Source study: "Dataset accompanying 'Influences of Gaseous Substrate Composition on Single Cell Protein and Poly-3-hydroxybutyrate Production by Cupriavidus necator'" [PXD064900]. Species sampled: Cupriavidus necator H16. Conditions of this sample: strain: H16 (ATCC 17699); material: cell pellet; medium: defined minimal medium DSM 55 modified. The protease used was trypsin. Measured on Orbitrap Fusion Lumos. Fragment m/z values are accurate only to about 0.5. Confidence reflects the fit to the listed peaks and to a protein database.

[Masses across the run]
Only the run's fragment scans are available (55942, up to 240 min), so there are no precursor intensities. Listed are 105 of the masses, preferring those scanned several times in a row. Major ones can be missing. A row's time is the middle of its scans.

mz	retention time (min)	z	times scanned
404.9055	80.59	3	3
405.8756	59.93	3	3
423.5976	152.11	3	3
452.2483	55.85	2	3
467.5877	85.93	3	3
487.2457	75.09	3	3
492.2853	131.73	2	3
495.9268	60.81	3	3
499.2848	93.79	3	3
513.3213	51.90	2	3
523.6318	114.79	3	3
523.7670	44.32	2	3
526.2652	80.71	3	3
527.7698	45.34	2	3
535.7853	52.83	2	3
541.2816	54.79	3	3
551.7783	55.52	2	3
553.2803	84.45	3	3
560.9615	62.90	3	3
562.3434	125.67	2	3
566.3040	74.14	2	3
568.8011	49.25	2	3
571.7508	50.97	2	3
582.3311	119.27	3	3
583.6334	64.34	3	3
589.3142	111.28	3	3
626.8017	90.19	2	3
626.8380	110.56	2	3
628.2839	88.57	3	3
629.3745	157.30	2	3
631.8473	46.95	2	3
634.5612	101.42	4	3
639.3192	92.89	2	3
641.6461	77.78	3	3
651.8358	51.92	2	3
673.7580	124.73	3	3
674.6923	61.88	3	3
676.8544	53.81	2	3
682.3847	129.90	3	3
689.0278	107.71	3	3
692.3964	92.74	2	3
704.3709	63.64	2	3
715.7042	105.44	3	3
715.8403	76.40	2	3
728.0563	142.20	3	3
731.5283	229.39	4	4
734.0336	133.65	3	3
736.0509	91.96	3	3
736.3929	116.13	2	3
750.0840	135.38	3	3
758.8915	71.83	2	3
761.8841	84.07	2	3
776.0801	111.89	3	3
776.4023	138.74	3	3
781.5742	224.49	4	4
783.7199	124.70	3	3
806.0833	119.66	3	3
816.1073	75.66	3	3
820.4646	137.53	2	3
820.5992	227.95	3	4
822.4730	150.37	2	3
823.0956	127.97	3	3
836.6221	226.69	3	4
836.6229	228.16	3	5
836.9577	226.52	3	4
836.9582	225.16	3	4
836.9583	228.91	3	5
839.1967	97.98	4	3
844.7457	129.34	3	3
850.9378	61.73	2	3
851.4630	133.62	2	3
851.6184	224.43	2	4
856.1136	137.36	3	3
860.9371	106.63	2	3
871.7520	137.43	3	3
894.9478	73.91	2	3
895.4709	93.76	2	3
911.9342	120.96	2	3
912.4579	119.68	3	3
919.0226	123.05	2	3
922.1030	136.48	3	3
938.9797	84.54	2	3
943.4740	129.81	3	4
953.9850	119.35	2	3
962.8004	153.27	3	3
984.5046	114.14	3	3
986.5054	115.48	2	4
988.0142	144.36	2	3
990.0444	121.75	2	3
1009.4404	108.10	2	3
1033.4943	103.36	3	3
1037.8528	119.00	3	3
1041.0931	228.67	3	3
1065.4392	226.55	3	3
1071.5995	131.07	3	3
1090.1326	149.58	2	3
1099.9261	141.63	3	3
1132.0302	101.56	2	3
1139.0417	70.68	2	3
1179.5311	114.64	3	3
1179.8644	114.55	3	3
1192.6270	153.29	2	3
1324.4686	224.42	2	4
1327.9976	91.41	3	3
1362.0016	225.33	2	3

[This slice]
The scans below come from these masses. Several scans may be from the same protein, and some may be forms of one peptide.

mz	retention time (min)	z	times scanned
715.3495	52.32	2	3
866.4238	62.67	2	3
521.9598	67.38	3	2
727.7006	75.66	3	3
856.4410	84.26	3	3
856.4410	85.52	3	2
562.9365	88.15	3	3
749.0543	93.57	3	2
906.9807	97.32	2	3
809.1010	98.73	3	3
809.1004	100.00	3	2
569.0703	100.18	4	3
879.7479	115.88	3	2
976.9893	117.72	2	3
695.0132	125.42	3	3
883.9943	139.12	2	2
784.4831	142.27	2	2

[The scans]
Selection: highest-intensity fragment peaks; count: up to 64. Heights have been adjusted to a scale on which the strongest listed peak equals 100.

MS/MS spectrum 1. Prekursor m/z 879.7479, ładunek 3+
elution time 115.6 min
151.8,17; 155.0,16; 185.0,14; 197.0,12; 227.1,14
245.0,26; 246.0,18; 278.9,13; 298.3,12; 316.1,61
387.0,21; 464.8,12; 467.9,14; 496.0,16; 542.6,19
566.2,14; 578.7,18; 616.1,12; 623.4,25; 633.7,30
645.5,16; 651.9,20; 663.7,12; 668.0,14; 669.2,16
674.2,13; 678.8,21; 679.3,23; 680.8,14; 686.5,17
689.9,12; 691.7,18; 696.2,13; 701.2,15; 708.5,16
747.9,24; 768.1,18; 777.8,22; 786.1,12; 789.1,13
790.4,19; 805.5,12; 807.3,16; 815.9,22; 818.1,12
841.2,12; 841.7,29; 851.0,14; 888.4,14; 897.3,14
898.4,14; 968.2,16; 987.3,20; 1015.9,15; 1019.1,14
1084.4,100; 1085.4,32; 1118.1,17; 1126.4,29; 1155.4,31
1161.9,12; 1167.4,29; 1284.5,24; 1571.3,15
Hits: {"DEAAPDAQADAVEAQAPVVDAVEEAR": 0.90}
Protein: Translation initiation factor IF-2 (infB, Q0K9B9)
Fragment annotation:
ion	m/z
b2	245.0
y2	246.0
b3	316.1
b4	387.0
y10++	542.6
y6	674.2
a9	841.2
y8	888.4
y9	987.3
y10	1084.4
y10 M+1	1085.4
y22++ or a12	1126.4
y11	1155.4
y23++	1161.9

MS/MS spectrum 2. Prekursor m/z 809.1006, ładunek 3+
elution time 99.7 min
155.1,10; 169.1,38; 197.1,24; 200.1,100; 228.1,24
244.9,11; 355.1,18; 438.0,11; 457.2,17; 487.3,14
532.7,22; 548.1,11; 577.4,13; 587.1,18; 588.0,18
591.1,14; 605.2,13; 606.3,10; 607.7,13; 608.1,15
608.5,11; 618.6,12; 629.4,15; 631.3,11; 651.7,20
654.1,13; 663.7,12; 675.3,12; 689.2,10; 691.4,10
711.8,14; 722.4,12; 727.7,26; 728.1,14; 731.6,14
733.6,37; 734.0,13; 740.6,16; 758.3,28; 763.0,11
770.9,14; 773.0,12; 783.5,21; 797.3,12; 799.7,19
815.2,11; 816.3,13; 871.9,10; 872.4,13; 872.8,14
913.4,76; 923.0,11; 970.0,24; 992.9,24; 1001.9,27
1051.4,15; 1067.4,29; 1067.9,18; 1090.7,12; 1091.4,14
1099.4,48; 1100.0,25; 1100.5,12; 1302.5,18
Hits: {"NIPVGTTINNVEM[Oxidation]LPGKGSQIAR": 0.99}
Protein: Large ribosomal subunit protein uL2 (rplB, Q0K622)
Fragment annotation:
ion	m/z
a2	200.1
b2	228.1
y9++	457.2
y4	487.3
y6	631.3
y12++	651.7
b13-H2O++	691.4
y21+++	733.6
y14++	758.3
y15++	815.2
y8	816.3
y16++	872.4
y9	913.4
b19++	970.0
y19++	1001.9
y20++	1051.4
b21++ or y21-H2O++	1090.7
y21++	1099.4
y12	1302.5

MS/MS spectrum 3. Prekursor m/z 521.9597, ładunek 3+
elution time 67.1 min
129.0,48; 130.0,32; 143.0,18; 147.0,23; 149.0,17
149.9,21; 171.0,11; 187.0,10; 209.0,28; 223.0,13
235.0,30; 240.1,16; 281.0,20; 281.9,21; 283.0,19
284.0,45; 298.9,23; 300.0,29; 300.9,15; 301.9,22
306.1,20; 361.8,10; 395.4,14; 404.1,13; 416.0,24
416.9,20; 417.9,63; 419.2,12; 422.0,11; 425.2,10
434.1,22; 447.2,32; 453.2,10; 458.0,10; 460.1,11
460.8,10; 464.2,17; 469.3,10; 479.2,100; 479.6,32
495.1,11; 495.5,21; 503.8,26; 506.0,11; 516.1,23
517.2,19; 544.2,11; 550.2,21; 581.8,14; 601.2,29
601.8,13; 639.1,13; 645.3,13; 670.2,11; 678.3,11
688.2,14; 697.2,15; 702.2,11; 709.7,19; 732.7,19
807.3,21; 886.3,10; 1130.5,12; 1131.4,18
Hits: {"GAPHAPLLEKQFQK": 0.99}
Protein: Large ribosomal subunit protein uL2 (rplB, Q0K622)
Fragment annotation:
ion	m/z
b2 or y1-H2O	129.0
y1	147.0
y3-H2O or y6++	404.1
b5	434.1
y11+++	447.2
y7++	460.8
y12+++	479.2
precursor-H2O+++	516.1
y4	550.2
y10++	601.2
b12++	645.3
y5	678.3
y6	807.3
b9	886.3
y9	1130.5

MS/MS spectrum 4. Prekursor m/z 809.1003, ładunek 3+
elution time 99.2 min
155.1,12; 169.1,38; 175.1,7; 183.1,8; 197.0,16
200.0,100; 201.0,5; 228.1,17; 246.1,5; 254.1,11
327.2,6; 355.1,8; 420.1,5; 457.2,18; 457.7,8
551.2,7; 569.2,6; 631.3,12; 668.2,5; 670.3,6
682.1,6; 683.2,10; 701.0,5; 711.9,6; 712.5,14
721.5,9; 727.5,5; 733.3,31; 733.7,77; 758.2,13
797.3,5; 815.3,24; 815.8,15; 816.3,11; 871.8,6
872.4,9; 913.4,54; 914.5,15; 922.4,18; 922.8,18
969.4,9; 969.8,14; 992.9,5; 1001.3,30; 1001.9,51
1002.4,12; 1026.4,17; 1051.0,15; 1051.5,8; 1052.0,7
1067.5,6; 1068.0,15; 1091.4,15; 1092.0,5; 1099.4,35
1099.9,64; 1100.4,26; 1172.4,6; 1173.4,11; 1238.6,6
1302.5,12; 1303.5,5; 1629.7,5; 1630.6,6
The same precursor as scan 2. Shared peaks include that scan's y9++, y12, y14++, y15++, y16++, y19++, y20++ and y21+++.
Hits: {"NIPVGTTINNVEM[Oxidation]LPGKGSQIAR": 0.99}
Protein: Large ribosomal subunit protein uL2 (rplB, Q0K622)
Fragment annotation:
ion	m/z
y1	175.1
a2	200.0
b2	228.1
y2	246.1
y9++	457.2
y6	631.3
y19+++	668.2
b7	683.2
y21+++	733.7
y14++	758.2
y15++	815.3
y16++	872.4
y9	913.4
y9 M+1	914.5
y17++	922.8
b19++	969.8
y19++	1001.9
y10	1026.4
y20++	1051.0
y21++	1099.9
y11	1173.4
y12	1302.5
y12 M+1	1303.5
y15	1629.7
y15 M+1	1630.6

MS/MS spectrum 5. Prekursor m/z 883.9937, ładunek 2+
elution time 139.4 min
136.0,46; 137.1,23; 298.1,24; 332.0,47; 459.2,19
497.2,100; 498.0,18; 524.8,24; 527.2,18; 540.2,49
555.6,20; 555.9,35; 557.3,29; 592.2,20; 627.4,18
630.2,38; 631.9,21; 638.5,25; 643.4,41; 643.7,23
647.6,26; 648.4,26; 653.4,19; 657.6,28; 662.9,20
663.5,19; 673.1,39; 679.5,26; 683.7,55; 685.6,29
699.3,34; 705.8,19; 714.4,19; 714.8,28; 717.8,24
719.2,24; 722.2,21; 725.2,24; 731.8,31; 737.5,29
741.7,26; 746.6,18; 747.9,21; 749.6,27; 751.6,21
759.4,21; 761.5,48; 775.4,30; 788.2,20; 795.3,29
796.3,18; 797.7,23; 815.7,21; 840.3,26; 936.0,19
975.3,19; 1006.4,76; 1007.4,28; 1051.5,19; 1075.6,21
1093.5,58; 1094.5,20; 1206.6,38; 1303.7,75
Hits: {"TFTNPLSPLSLVPGAPR": 0.90}
Protein: Intracellular poly(3-hydroxybutyrate) depolymerase (phaZ1, Q0KCI0)
Fragment annotation:
ion	m/z
b3-H2O	332.0
y5	497.2
y5 M+1	498.0
y8	796.3
b8-H2O	840.3
y10	1006.4
y10 M+1	1007.4
y11	1093.5
y11 M+1	1094.5
y12	1206.6
y13	1303.7

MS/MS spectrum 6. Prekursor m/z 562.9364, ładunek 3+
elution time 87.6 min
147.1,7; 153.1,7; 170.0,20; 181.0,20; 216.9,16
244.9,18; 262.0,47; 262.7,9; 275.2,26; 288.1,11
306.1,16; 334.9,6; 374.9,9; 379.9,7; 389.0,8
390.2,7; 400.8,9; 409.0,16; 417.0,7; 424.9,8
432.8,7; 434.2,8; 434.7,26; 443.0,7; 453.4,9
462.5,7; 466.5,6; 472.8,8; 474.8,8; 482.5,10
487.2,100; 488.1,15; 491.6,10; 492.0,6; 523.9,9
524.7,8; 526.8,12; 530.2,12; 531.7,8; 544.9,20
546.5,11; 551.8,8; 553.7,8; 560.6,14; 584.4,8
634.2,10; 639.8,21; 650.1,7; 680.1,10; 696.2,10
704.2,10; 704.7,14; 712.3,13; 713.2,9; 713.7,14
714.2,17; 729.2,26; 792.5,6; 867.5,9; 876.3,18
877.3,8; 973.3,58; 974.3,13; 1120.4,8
Hits: {"NM[Oxidation]FGTFPFNQPDKK": 0.99}
Protein: Polyhydroxyalkanoate synthesis repressor PhaR (phaR, Q0KBP6)
Fragment annotation:
ion	m/z
y1	147.1
b2-NH3	244.9
b2	262.0
y2	275.2
b3	409.0
y4	487.2
y4 M+1	488.1
y9-H2O++	551.8
y9++	560.6
y11++	639.8
b6-H2O	696.2
y6-NH3	712.3
y12++	713.7
b6	714.2
y6	729.2
y7	876.3
y7 M+1	877.3
y8	973.3
y8 M+1	974.3
y9	1120.4

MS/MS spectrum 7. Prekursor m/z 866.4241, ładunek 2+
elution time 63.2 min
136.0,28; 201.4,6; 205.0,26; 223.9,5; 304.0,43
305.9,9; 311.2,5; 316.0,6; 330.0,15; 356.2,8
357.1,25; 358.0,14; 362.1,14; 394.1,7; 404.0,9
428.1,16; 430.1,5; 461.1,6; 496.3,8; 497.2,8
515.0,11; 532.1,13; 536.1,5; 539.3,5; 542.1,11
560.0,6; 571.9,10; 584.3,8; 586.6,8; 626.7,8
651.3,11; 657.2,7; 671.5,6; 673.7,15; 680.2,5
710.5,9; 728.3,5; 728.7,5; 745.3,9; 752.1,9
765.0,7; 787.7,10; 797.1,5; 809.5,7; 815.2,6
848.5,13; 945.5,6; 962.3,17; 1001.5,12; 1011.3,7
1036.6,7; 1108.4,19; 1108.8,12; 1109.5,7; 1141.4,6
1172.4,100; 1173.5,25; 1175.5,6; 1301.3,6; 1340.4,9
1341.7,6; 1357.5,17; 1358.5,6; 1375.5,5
Hits: {"GM[Oxidation]VAGQPLM[Oxidation]NGSEAPIK": 0.99}
Protein: Large ribosomal subunit protein uL2 (rplB, Q0K622)
Fragment annotation:
ion	m/z
b2	205.0
b3	304.0
y3 or b4-H2O	357.1
a5	404.0
y4	428.1
a6	532.1
y5-H2O	539.3
b6-H2O	542.1
b6	560.0
y11++	586.6
y12++	651.3
b7	657.2
y8	815.2
y9-NH3	945.5
y9	962.3
y11	1172.4
y11 M+1	1173.5
b12	1175.5
y13	1357.5
b14	1375.5

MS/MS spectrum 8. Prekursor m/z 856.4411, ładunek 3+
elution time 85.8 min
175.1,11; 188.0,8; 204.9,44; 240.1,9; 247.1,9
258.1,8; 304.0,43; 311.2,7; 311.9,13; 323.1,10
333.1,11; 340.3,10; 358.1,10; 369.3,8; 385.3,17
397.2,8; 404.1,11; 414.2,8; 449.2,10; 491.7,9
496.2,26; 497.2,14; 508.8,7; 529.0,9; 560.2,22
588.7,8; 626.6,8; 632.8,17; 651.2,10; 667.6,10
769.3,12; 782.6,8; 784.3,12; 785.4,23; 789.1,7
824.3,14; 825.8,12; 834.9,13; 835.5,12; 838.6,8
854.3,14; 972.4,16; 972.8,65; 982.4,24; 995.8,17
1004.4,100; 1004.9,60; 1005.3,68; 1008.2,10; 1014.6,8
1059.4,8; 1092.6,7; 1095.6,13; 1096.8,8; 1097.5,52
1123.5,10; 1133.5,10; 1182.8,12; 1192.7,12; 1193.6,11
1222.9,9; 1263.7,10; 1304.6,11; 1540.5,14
Relative to scan 7, this peptide measures about 835.47 Da heavier. Recurring here: that scan's b2, b3 and b6. Shifted by that mass, divided by the ion's charge: that scan's y4 to 1263.7 (y12 here), y11++ to 1004.4 (y19++ here).
Hits: {"GM[Oxidation]VAGQPLM[Oxidation]NGSEAPIKAGNNLPIR": 0.99}
Protein: Large ribosomal subunit protein uL2 (rplB, Q0K622)
Fragment annotation:
ion	m/z
y1	175.1
b2	204.9
b3	304.0
a5	404.1
b5-H2O	414.2
y9++	491.7
b6	560.2
b12++	588.7
y12++	632.8
y15++	769.3
b16-H2O++	784.3
y16++	825.8
y8	854.3
y9	982.4
y19++	1004.4
y20-H2O++	1059.4
y10	1095.6
y10 M+1	1096.8
y21++	1097.5
y22-H2O++	1123.5
y11	1192.7
y11 M+1	1193.6
y12	1263.7
b13	1304.6

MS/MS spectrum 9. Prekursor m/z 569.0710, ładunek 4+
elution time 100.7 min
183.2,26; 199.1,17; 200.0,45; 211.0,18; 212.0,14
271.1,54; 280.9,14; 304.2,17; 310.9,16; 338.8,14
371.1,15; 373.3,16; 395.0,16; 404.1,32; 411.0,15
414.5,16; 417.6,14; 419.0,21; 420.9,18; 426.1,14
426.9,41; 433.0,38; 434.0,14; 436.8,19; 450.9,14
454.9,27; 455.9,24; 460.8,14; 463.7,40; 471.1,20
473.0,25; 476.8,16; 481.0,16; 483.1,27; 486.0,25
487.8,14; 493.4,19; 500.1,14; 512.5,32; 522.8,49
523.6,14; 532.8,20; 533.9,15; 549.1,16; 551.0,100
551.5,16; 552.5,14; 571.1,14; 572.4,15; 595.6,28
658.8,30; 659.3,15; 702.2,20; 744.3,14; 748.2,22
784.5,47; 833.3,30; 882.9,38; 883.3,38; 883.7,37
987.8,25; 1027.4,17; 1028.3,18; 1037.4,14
Hits: {"AAGVPIVVAINKIDKPDANPDR": 0.90}
Protein: Translation initiation factor IF-2 (infB, Q0K9B9)
Fragment annotation:
ion	m/z
b3	200.0
y5	572.4
y18+++	659.3
y7	784.5
y15++	833.3
y16++	882.9
y9	1027.4

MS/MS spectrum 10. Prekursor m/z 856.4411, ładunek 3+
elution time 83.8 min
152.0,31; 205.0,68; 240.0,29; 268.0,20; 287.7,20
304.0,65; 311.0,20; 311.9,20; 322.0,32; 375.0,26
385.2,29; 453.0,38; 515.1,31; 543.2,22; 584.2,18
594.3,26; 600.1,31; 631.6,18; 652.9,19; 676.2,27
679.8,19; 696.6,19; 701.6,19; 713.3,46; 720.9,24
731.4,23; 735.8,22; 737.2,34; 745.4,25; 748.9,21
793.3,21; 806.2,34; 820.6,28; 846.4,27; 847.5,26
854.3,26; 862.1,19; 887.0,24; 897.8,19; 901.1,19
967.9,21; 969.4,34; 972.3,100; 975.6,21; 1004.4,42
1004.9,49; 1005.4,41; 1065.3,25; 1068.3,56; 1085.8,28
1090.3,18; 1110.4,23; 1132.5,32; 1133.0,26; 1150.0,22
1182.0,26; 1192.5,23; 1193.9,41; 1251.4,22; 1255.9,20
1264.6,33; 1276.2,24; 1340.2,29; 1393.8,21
The same precursor as scan 8, but 2 min earlier. Shared peaks include scan 8's b2, b3, y8, y11 and y19++.
Hits: {"GM[Oxidation]VAGQPLM[Oxidation]NGSEAPIKAGNNLPIR": 0.90}
Protein: Large ribosomal subunit protein uL2 (rplB, Q0K622)
Fragment annotation:
ion	m/z
b2	205.0
b3	304.0
b4	375.0
y3	385.2
b6-NH3	543.2
y17+++	600.1
b13++	652.9
b15++	737.2
b16++	793.3
y8	854.3
b20-H2O++	969.4
y19++	1004.9
y20++	1068.3
y22++	1132.5
y23++	1182.0
y11	1192.5
y24++	1255.9

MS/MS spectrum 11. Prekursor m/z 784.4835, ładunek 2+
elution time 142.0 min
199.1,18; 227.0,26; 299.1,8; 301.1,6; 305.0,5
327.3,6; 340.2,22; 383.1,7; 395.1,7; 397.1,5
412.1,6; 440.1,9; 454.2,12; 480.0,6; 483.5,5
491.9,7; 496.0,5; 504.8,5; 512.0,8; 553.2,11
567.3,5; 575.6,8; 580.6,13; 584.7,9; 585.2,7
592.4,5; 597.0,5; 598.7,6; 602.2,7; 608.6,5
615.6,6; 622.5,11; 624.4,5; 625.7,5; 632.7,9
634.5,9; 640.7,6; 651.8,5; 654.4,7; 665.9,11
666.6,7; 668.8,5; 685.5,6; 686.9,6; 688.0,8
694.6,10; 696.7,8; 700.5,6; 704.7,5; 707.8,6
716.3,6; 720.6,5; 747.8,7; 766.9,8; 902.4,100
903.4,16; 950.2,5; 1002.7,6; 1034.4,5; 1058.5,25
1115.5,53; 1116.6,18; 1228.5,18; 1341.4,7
Hits: {"ILLIGGVPVPYSLAR": 0.90}
Protein: Glutathione synthetase (gshB, Q0KEU7)
Fragment annotation:
ion	m/z
a2	199.1
b2	227.0
b3	340.2
b6	567.3
y8	902.4
y8 M+1	903.4
y10	1058.5
y11	1115.5
y11 M+1	1116.6
y12	1228.5

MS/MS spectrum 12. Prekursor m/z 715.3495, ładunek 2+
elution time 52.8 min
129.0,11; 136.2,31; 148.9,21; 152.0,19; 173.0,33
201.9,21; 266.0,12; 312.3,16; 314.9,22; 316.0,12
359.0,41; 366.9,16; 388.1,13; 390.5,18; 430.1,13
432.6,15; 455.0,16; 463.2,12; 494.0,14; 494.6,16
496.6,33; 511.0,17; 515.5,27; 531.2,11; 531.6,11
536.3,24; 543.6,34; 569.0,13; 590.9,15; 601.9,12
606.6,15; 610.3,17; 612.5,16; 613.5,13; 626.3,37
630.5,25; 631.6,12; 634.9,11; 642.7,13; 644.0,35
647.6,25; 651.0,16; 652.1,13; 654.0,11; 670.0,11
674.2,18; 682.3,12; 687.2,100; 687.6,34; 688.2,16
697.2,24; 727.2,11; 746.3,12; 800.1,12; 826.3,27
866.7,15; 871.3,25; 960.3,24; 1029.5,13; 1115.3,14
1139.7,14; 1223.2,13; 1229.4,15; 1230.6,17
Hits: {"TVNDEALPESAQR": 0.98}
Protein: Uncharacterized conserved protein containing prolyl-tRNA synthetase domain (H16_A0187, Q0KF82)
Fragment annotation:
ion	m/z
a2	173.0
b3	314.9
b4	430.1
a5	531.2
y6	687.2
y7	800.1
y8	871.3
y10	1115.3
y11	1229.4

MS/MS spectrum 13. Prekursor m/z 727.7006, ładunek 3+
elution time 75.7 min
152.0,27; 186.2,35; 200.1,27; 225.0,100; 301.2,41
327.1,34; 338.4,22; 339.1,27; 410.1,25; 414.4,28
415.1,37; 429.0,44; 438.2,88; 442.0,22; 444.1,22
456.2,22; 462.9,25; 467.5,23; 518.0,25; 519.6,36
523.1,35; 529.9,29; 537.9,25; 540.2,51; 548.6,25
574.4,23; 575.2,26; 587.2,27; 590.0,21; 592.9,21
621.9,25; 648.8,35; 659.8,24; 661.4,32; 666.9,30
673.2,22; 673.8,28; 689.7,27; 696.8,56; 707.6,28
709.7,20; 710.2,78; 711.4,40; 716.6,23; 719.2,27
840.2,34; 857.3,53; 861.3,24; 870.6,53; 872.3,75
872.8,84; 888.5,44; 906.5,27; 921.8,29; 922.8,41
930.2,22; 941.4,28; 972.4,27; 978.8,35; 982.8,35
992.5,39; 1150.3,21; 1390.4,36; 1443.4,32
Hits: not identified

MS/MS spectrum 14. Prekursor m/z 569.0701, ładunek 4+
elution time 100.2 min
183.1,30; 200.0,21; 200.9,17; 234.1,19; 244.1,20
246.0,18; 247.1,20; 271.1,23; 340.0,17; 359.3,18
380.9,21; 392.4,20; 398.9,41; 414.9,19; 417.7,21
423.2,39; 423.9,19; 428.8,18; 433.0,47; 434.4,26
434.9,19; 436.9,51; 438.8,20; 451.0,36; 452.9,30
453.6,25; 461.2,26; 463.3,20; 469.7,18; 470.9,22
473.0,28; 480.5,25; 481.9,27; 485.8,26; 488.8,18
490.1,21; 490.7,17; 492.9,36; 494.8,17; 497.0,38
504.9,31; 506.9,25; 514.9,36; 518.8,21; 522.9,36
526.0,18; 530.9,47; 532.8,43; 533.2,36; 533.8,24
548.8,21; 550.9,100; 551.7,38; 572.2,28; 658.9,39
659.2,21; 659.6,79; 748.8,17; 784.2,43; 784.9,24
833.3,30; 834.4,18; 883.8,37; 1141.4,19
The same precursor as scan 9. Recurring here: scan 9's b3, y5, y15++ and y18+++.
Hits: {"AAGVPIVVAINKIDKPDANPDR": 0.90}
Protein: Translation initiation factor IF-2 (infB, Q0K9B9)
Fragment annotation:
ion	m/z
b3	200.0
y11+++	423.9
y5	572.2
y18+++	659.2
y13++	748.8
y7 or y14++	784.2
y15++	833.3

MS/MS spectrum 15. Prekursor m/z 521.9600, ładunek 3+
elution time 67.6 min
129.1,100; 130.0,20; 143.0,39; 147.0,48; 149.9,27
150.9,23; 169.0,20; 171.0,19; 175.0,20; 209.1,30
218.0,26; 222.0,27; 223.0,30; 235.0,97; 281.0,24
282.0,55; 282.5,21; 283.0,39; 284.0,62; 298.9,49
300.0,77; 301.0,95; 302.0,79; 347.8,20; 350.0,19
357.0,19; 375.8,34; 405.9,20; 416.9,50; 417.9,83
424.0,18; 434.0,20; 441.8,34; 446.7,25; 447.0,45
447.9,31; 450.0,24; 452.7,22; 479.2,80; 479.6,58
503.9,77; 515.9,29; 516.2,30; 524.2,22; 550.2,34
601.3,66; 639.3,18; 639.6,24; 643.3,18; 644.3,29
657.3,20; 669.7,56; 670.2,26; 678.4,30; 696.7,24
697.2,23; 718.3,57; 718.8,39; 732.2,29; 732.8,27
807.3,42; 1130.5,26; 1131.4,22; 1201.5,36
Same precursor as scan 3. Recurring here: scan 3's y1, y4, y5, y6, y9, y10++, y11+++ and y12+++.
Hits: {"GAPHAPLLEKQFQK": 0.99}
Protein: Large ribosomal subunit protein uL2 (rplB, Q0K622)
Fragment annotation:
ion	m/z
b2 or y1-H2O	129.1
y1	147.0
b5++	218.0
b5	434.0
y11+++	447.0
y12+++	479.2
precursor-H2O+++	516.2
y4	550.2
y10++	601.3
b7	644.3
y11++	669.7
y5	678.4
y12++	718.3
y6	807.3
y9	1130.5
y9 M+1	1131.4
y10	1201.5

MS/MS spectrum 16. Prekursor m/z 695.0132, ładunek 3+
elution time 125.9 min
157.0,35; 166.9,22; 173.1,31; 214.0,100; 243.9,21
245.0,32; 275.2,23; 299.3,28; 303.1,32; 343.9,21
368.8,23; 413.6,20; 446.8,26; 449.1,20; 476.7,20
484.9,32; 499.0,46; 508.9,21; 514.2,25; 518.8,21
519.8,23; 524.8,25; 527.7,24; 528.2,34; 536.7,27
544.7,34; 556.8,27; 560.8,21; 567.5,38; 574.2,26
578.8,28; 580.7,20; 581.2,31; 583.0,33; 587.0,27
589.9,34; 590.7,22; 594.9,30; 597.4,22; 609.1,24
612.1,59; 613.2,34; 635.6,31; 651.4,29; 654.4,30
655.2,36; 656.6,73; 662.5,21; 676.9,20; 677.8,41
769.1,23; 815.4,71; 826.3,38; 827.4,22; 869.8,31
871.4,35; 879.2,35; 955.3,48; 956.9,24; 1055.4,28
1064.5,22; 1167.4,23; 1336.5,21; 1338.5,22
Hits: {"VGADGM[Oxidation]NLAAIVETLGHDGAR": 0.99}
Protein: Glutathione synthetase (gshB, Q0KEU7)
Fragment annotation:
ion	m/z
b2	157.0
y3	303.1
y8++ or y12+++	413.6
y10-H2O++	518.8
y10++	528.2
y17+++	581.2
y6	612.1
y13++	655.2
y15++	769.1
y8	826.3
y8 M+1	827.4
y17++	871.4
y9	955.3
y11	1167.4

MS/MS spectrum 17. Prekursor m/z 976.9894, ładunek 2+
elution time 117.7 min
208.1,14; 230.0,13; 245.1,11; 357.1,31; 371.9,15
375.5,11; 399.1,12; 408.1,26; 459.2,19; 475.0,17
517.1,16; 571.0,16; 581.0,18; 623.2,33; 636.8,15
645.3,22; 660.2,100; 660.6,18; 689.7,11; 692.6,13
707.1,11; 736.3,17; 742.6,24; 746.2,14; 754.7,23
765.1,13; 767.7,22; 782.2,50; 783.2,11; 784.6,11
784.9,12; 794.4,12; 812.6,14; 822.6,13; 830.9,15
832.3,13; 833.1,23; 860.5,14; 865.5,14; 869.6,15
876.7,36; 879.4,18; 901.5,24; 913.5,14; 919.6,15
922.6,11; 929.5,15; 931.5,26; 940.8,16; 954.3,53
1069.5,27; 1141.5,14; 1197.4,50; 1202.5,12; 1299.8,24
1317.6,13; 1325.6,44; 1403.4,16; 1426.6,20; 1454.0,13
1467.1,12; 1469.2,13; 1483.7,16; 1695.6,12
Hits: {"LQDLGTQGADFFPTSSIR": 0.99}
Protein: Putative iron transport protein (iucA, Q7WXK2)
Fragment annotation:
ion	m/z
b3	357.1
y10++	571.0
y6	660.2
y8	954.3
y9	1069.5
y11	1197.4
y12	1325.6
y13	1426.6
y14	1483.7

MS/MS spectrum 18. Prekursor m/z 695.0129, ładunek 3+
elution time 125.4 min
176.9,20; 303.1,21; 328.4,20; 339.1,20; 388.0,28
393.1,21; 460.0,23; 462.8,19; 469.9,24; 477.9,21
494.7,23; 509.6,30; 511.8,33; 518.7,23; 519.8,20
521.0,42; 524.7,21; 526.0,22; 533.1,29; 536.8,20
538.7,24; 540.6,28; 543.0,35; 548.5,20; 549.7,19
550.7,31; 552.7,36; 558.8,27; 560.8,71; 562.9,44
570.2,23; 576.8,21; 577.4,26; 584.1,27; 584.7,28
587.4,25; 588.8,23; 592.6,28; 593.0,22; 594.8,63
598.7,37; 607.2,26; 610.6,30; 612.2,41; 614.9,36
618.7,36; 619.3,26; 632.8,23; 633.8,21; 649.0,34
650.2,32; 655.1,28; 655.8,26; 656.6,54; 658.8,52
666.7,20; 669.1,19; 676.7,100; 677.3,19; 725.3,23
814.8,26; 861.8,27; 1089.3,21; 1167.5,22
The same precursor as scan 16. Shared peaks include that scan's y3, y6 and y11.
Hits: {"VGADGM[Oxidation]NLAAIVETLGHDGAR": 0.90}
Protein: Glutathione synthetase (gshB, Q0KEU7)
Fragment annotation:
ion	m/z
y3	303.1
y11++	584.7
y6	612.2
y13++	655.8
y7	725.3
y11	1167.5

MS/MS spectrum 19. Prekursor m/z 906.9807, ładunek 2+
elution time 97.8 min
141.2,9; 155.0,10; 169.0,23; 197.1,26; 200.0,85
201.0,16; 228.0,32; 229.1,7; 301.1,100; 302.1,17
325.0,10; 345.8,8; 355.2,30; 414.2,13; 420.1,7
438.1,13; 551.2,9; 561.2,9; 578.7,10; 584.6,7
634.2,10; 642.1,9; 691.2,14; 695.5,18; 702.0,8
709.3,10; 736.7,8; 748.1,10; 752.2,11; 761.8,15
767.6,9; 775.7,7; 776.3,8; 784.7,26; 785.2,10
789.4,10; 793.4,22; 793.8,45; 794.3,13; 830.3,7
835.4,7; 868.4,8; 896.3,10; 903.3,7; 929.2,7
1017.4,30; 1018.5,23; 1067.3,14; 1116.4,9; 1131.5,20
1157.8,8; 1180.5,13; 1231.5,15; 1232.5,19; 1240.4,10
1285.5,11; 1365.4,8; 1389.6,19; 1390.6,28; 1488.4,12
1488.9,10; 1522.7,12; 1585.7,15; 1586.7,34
Compared with scan 4, this peptide measures about 612.33 Da lighter. Shared peaks include scan 4's b2. Moved by the same mass, divided by the ion's charge: that scan's y9 to 301.1 (y3 here), y10 to 414.2 (y4 here), y11 to 561.2 (y5 here), y15 to 1017.4 (y9 here), y19++ to 695.5 (y13++ here).
Hits: {"NIPVGTTINNVEM[Oxidation]LPGK": 0.99}
Protein: Large ribosomal subunit protein uL2 (rplB, Q0K622)
Fragment annotation:
ion	m/z
a2	200.0
b2	228.0
y3	301.1
b3	325.0
y4	414.2
y5	561.2
y13++	695.5
y7	789.4
y15++	793.8
y8	903.3
y9	1017.4
y9 M+1	1018.5
y11	1231.5
y13	1389.6
y15	1585.7

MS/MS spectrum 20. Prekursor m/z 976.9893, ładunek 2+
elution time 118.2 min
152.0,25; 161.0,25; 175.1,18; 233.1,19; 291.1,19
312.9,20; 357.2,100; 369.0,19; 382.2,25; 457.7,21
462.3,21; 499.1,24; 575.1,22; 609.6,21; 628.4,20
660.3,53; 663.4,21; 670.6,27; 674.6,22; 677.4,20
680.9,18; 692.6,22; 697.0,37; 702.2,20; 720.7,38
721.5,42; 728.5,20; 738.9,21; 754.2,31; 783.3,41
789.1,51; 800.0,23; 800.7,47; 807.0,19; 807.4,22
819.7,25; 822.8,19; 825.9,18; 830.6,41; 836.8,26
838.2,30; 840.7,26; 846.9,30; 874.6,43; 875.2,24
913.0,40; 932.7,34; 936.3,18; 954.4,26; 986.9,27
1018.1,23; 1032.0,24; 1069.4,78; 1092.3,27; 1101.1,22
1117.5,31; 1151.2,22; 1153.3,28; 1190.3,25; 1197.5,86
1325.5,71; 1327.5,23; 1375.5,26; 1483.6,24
Same precursor as scan 17. Recurring here: scan 17's b3, y6, y8, y9, y11, y12 and y14.
Hits: {"LQDLGTQGADFFPTSSIR": 0.99}
Protein: Putative iron transport protein (iucA, Q7WXK2)
Fragment annotation:
ion	m/z
y1	175.1
b3	357.2
y4	462.3
b6	628.4
y6	660.3
y12++	663.4
y7	807.4
y8	954.4
y9	1069.4
y11	1197.5
y12	1325.5
y14	1483.6

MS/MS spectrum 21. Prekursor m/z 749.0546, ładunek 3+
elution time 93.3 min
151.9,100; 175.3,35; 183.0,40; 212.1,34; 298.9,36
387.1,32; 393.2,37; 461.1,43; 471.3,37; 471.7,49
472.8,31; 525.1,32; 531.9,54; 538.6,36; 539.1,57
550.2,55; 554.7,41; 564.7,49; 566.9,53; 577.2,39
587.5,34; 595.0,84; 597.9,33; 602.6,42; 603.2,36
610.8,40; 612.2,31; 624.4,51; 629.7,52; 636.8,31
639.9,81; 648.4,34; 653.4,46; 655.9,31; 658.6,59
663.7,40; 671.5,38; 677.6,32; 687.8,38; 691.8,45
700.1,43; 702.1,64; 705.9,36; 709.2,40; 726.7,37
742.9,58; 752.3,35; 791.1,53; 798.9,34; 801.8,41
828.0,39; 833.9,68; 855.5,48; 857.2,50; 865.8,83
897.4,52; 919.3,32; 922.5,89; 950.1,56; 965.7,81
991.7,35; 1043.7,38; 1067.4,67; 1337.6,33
Hits: {"AAATSIQVSPETLNDPEAFKR": 0.55}
Protein: LemA family protein (H16_A0733, Q0KDP0), if the peptide is right
Fragment annotation:
ion	m/z
y1	175.3
y12++	709.2
y13++	752.3
b16++	798.9
y14++	801.8
y15++	865.8
y16++	922.5

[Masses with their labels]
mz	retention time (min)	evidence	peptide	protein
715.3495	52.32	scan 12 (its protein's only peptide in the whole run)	TVNDEALPESAQR	Uncharacterized conserved protein containing prolyl-tRNA synthetase domain (Q0KF82) (rests on one peptide)
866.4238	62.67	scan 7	GM[Oxidation]VAGQPLM[Oxidation]NGSEAPIK	rplB
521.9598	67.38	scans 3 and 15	GAPHAPLLEKQFQK	rplB
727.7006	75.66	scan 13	unknown	-
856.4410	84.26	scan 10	GM[Oxidation]VAGQPLM[Oxidation]NGSEAPIKAGNNLPIR	rplB
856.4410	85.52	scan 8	GM[Oxidation]VAGQPLM[Oxidation]NGSEAPIKAGNNLPIR	rplB
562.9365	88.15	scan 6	NM[Oxidation]FGTFPFNQPDKK	phaR
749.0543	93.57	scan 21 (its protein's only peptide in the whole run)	AAATSIQVSPETLNDPEAFKR (uncertain)	LemA family protein (Q0KDP0), if the peptide is right (rests on one peptide)
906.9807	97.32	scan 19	NIPVGTTINNVEM[Oxidation]LPGK	rplB
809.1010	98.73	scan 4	NIPVGTTINNVEM[Oxidation]LPGKGSQIAR	rplB
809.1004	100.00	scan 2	NIPVGTTINNVEM[Oxidation]LPGKGSQIAR	rplB
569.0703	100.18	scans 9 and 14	AAGVPIVVAINKIDKPDANPDR	infB
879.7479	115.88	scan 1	DEAAPDAQADAVEAQAPVVDAVEEAR	infB
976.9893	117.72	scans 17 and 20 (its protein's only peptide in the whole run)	LQDLGTQGADFFPTSSIR	iucA (rests on one peptide)
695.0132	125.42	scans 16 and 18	VGADGM[Oxidation]NLAAIVETLGHDGAR	gshB
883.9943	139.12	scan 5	TFTNPLSPLSLVPGAPR	phaZ1
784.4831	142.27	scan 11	ILLIGGVPVPYSLAR	gshB

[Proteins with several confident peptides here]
- Scans 1, 9 and 14: 2 peptides of Translation initiation factor IF-2 (infB, Q0K9B9). These scans cover residues 101-126 and 561-582 of its 962 residues.
- Scans 2, 3, 4, 7, 8, 10, 15 and 19: 5 peptides of Large ribosomal subunit protein uL2 (rplB, Q0K622). These scans cover residues 27-40 and 110-157 of its 276 residues.
- Scans 11, 16 and 18: 2 peptides of Glutathione synthetase (gshB, Q0KEU7). These scans cover residues 172-192 and 210-224 of its 317 residues.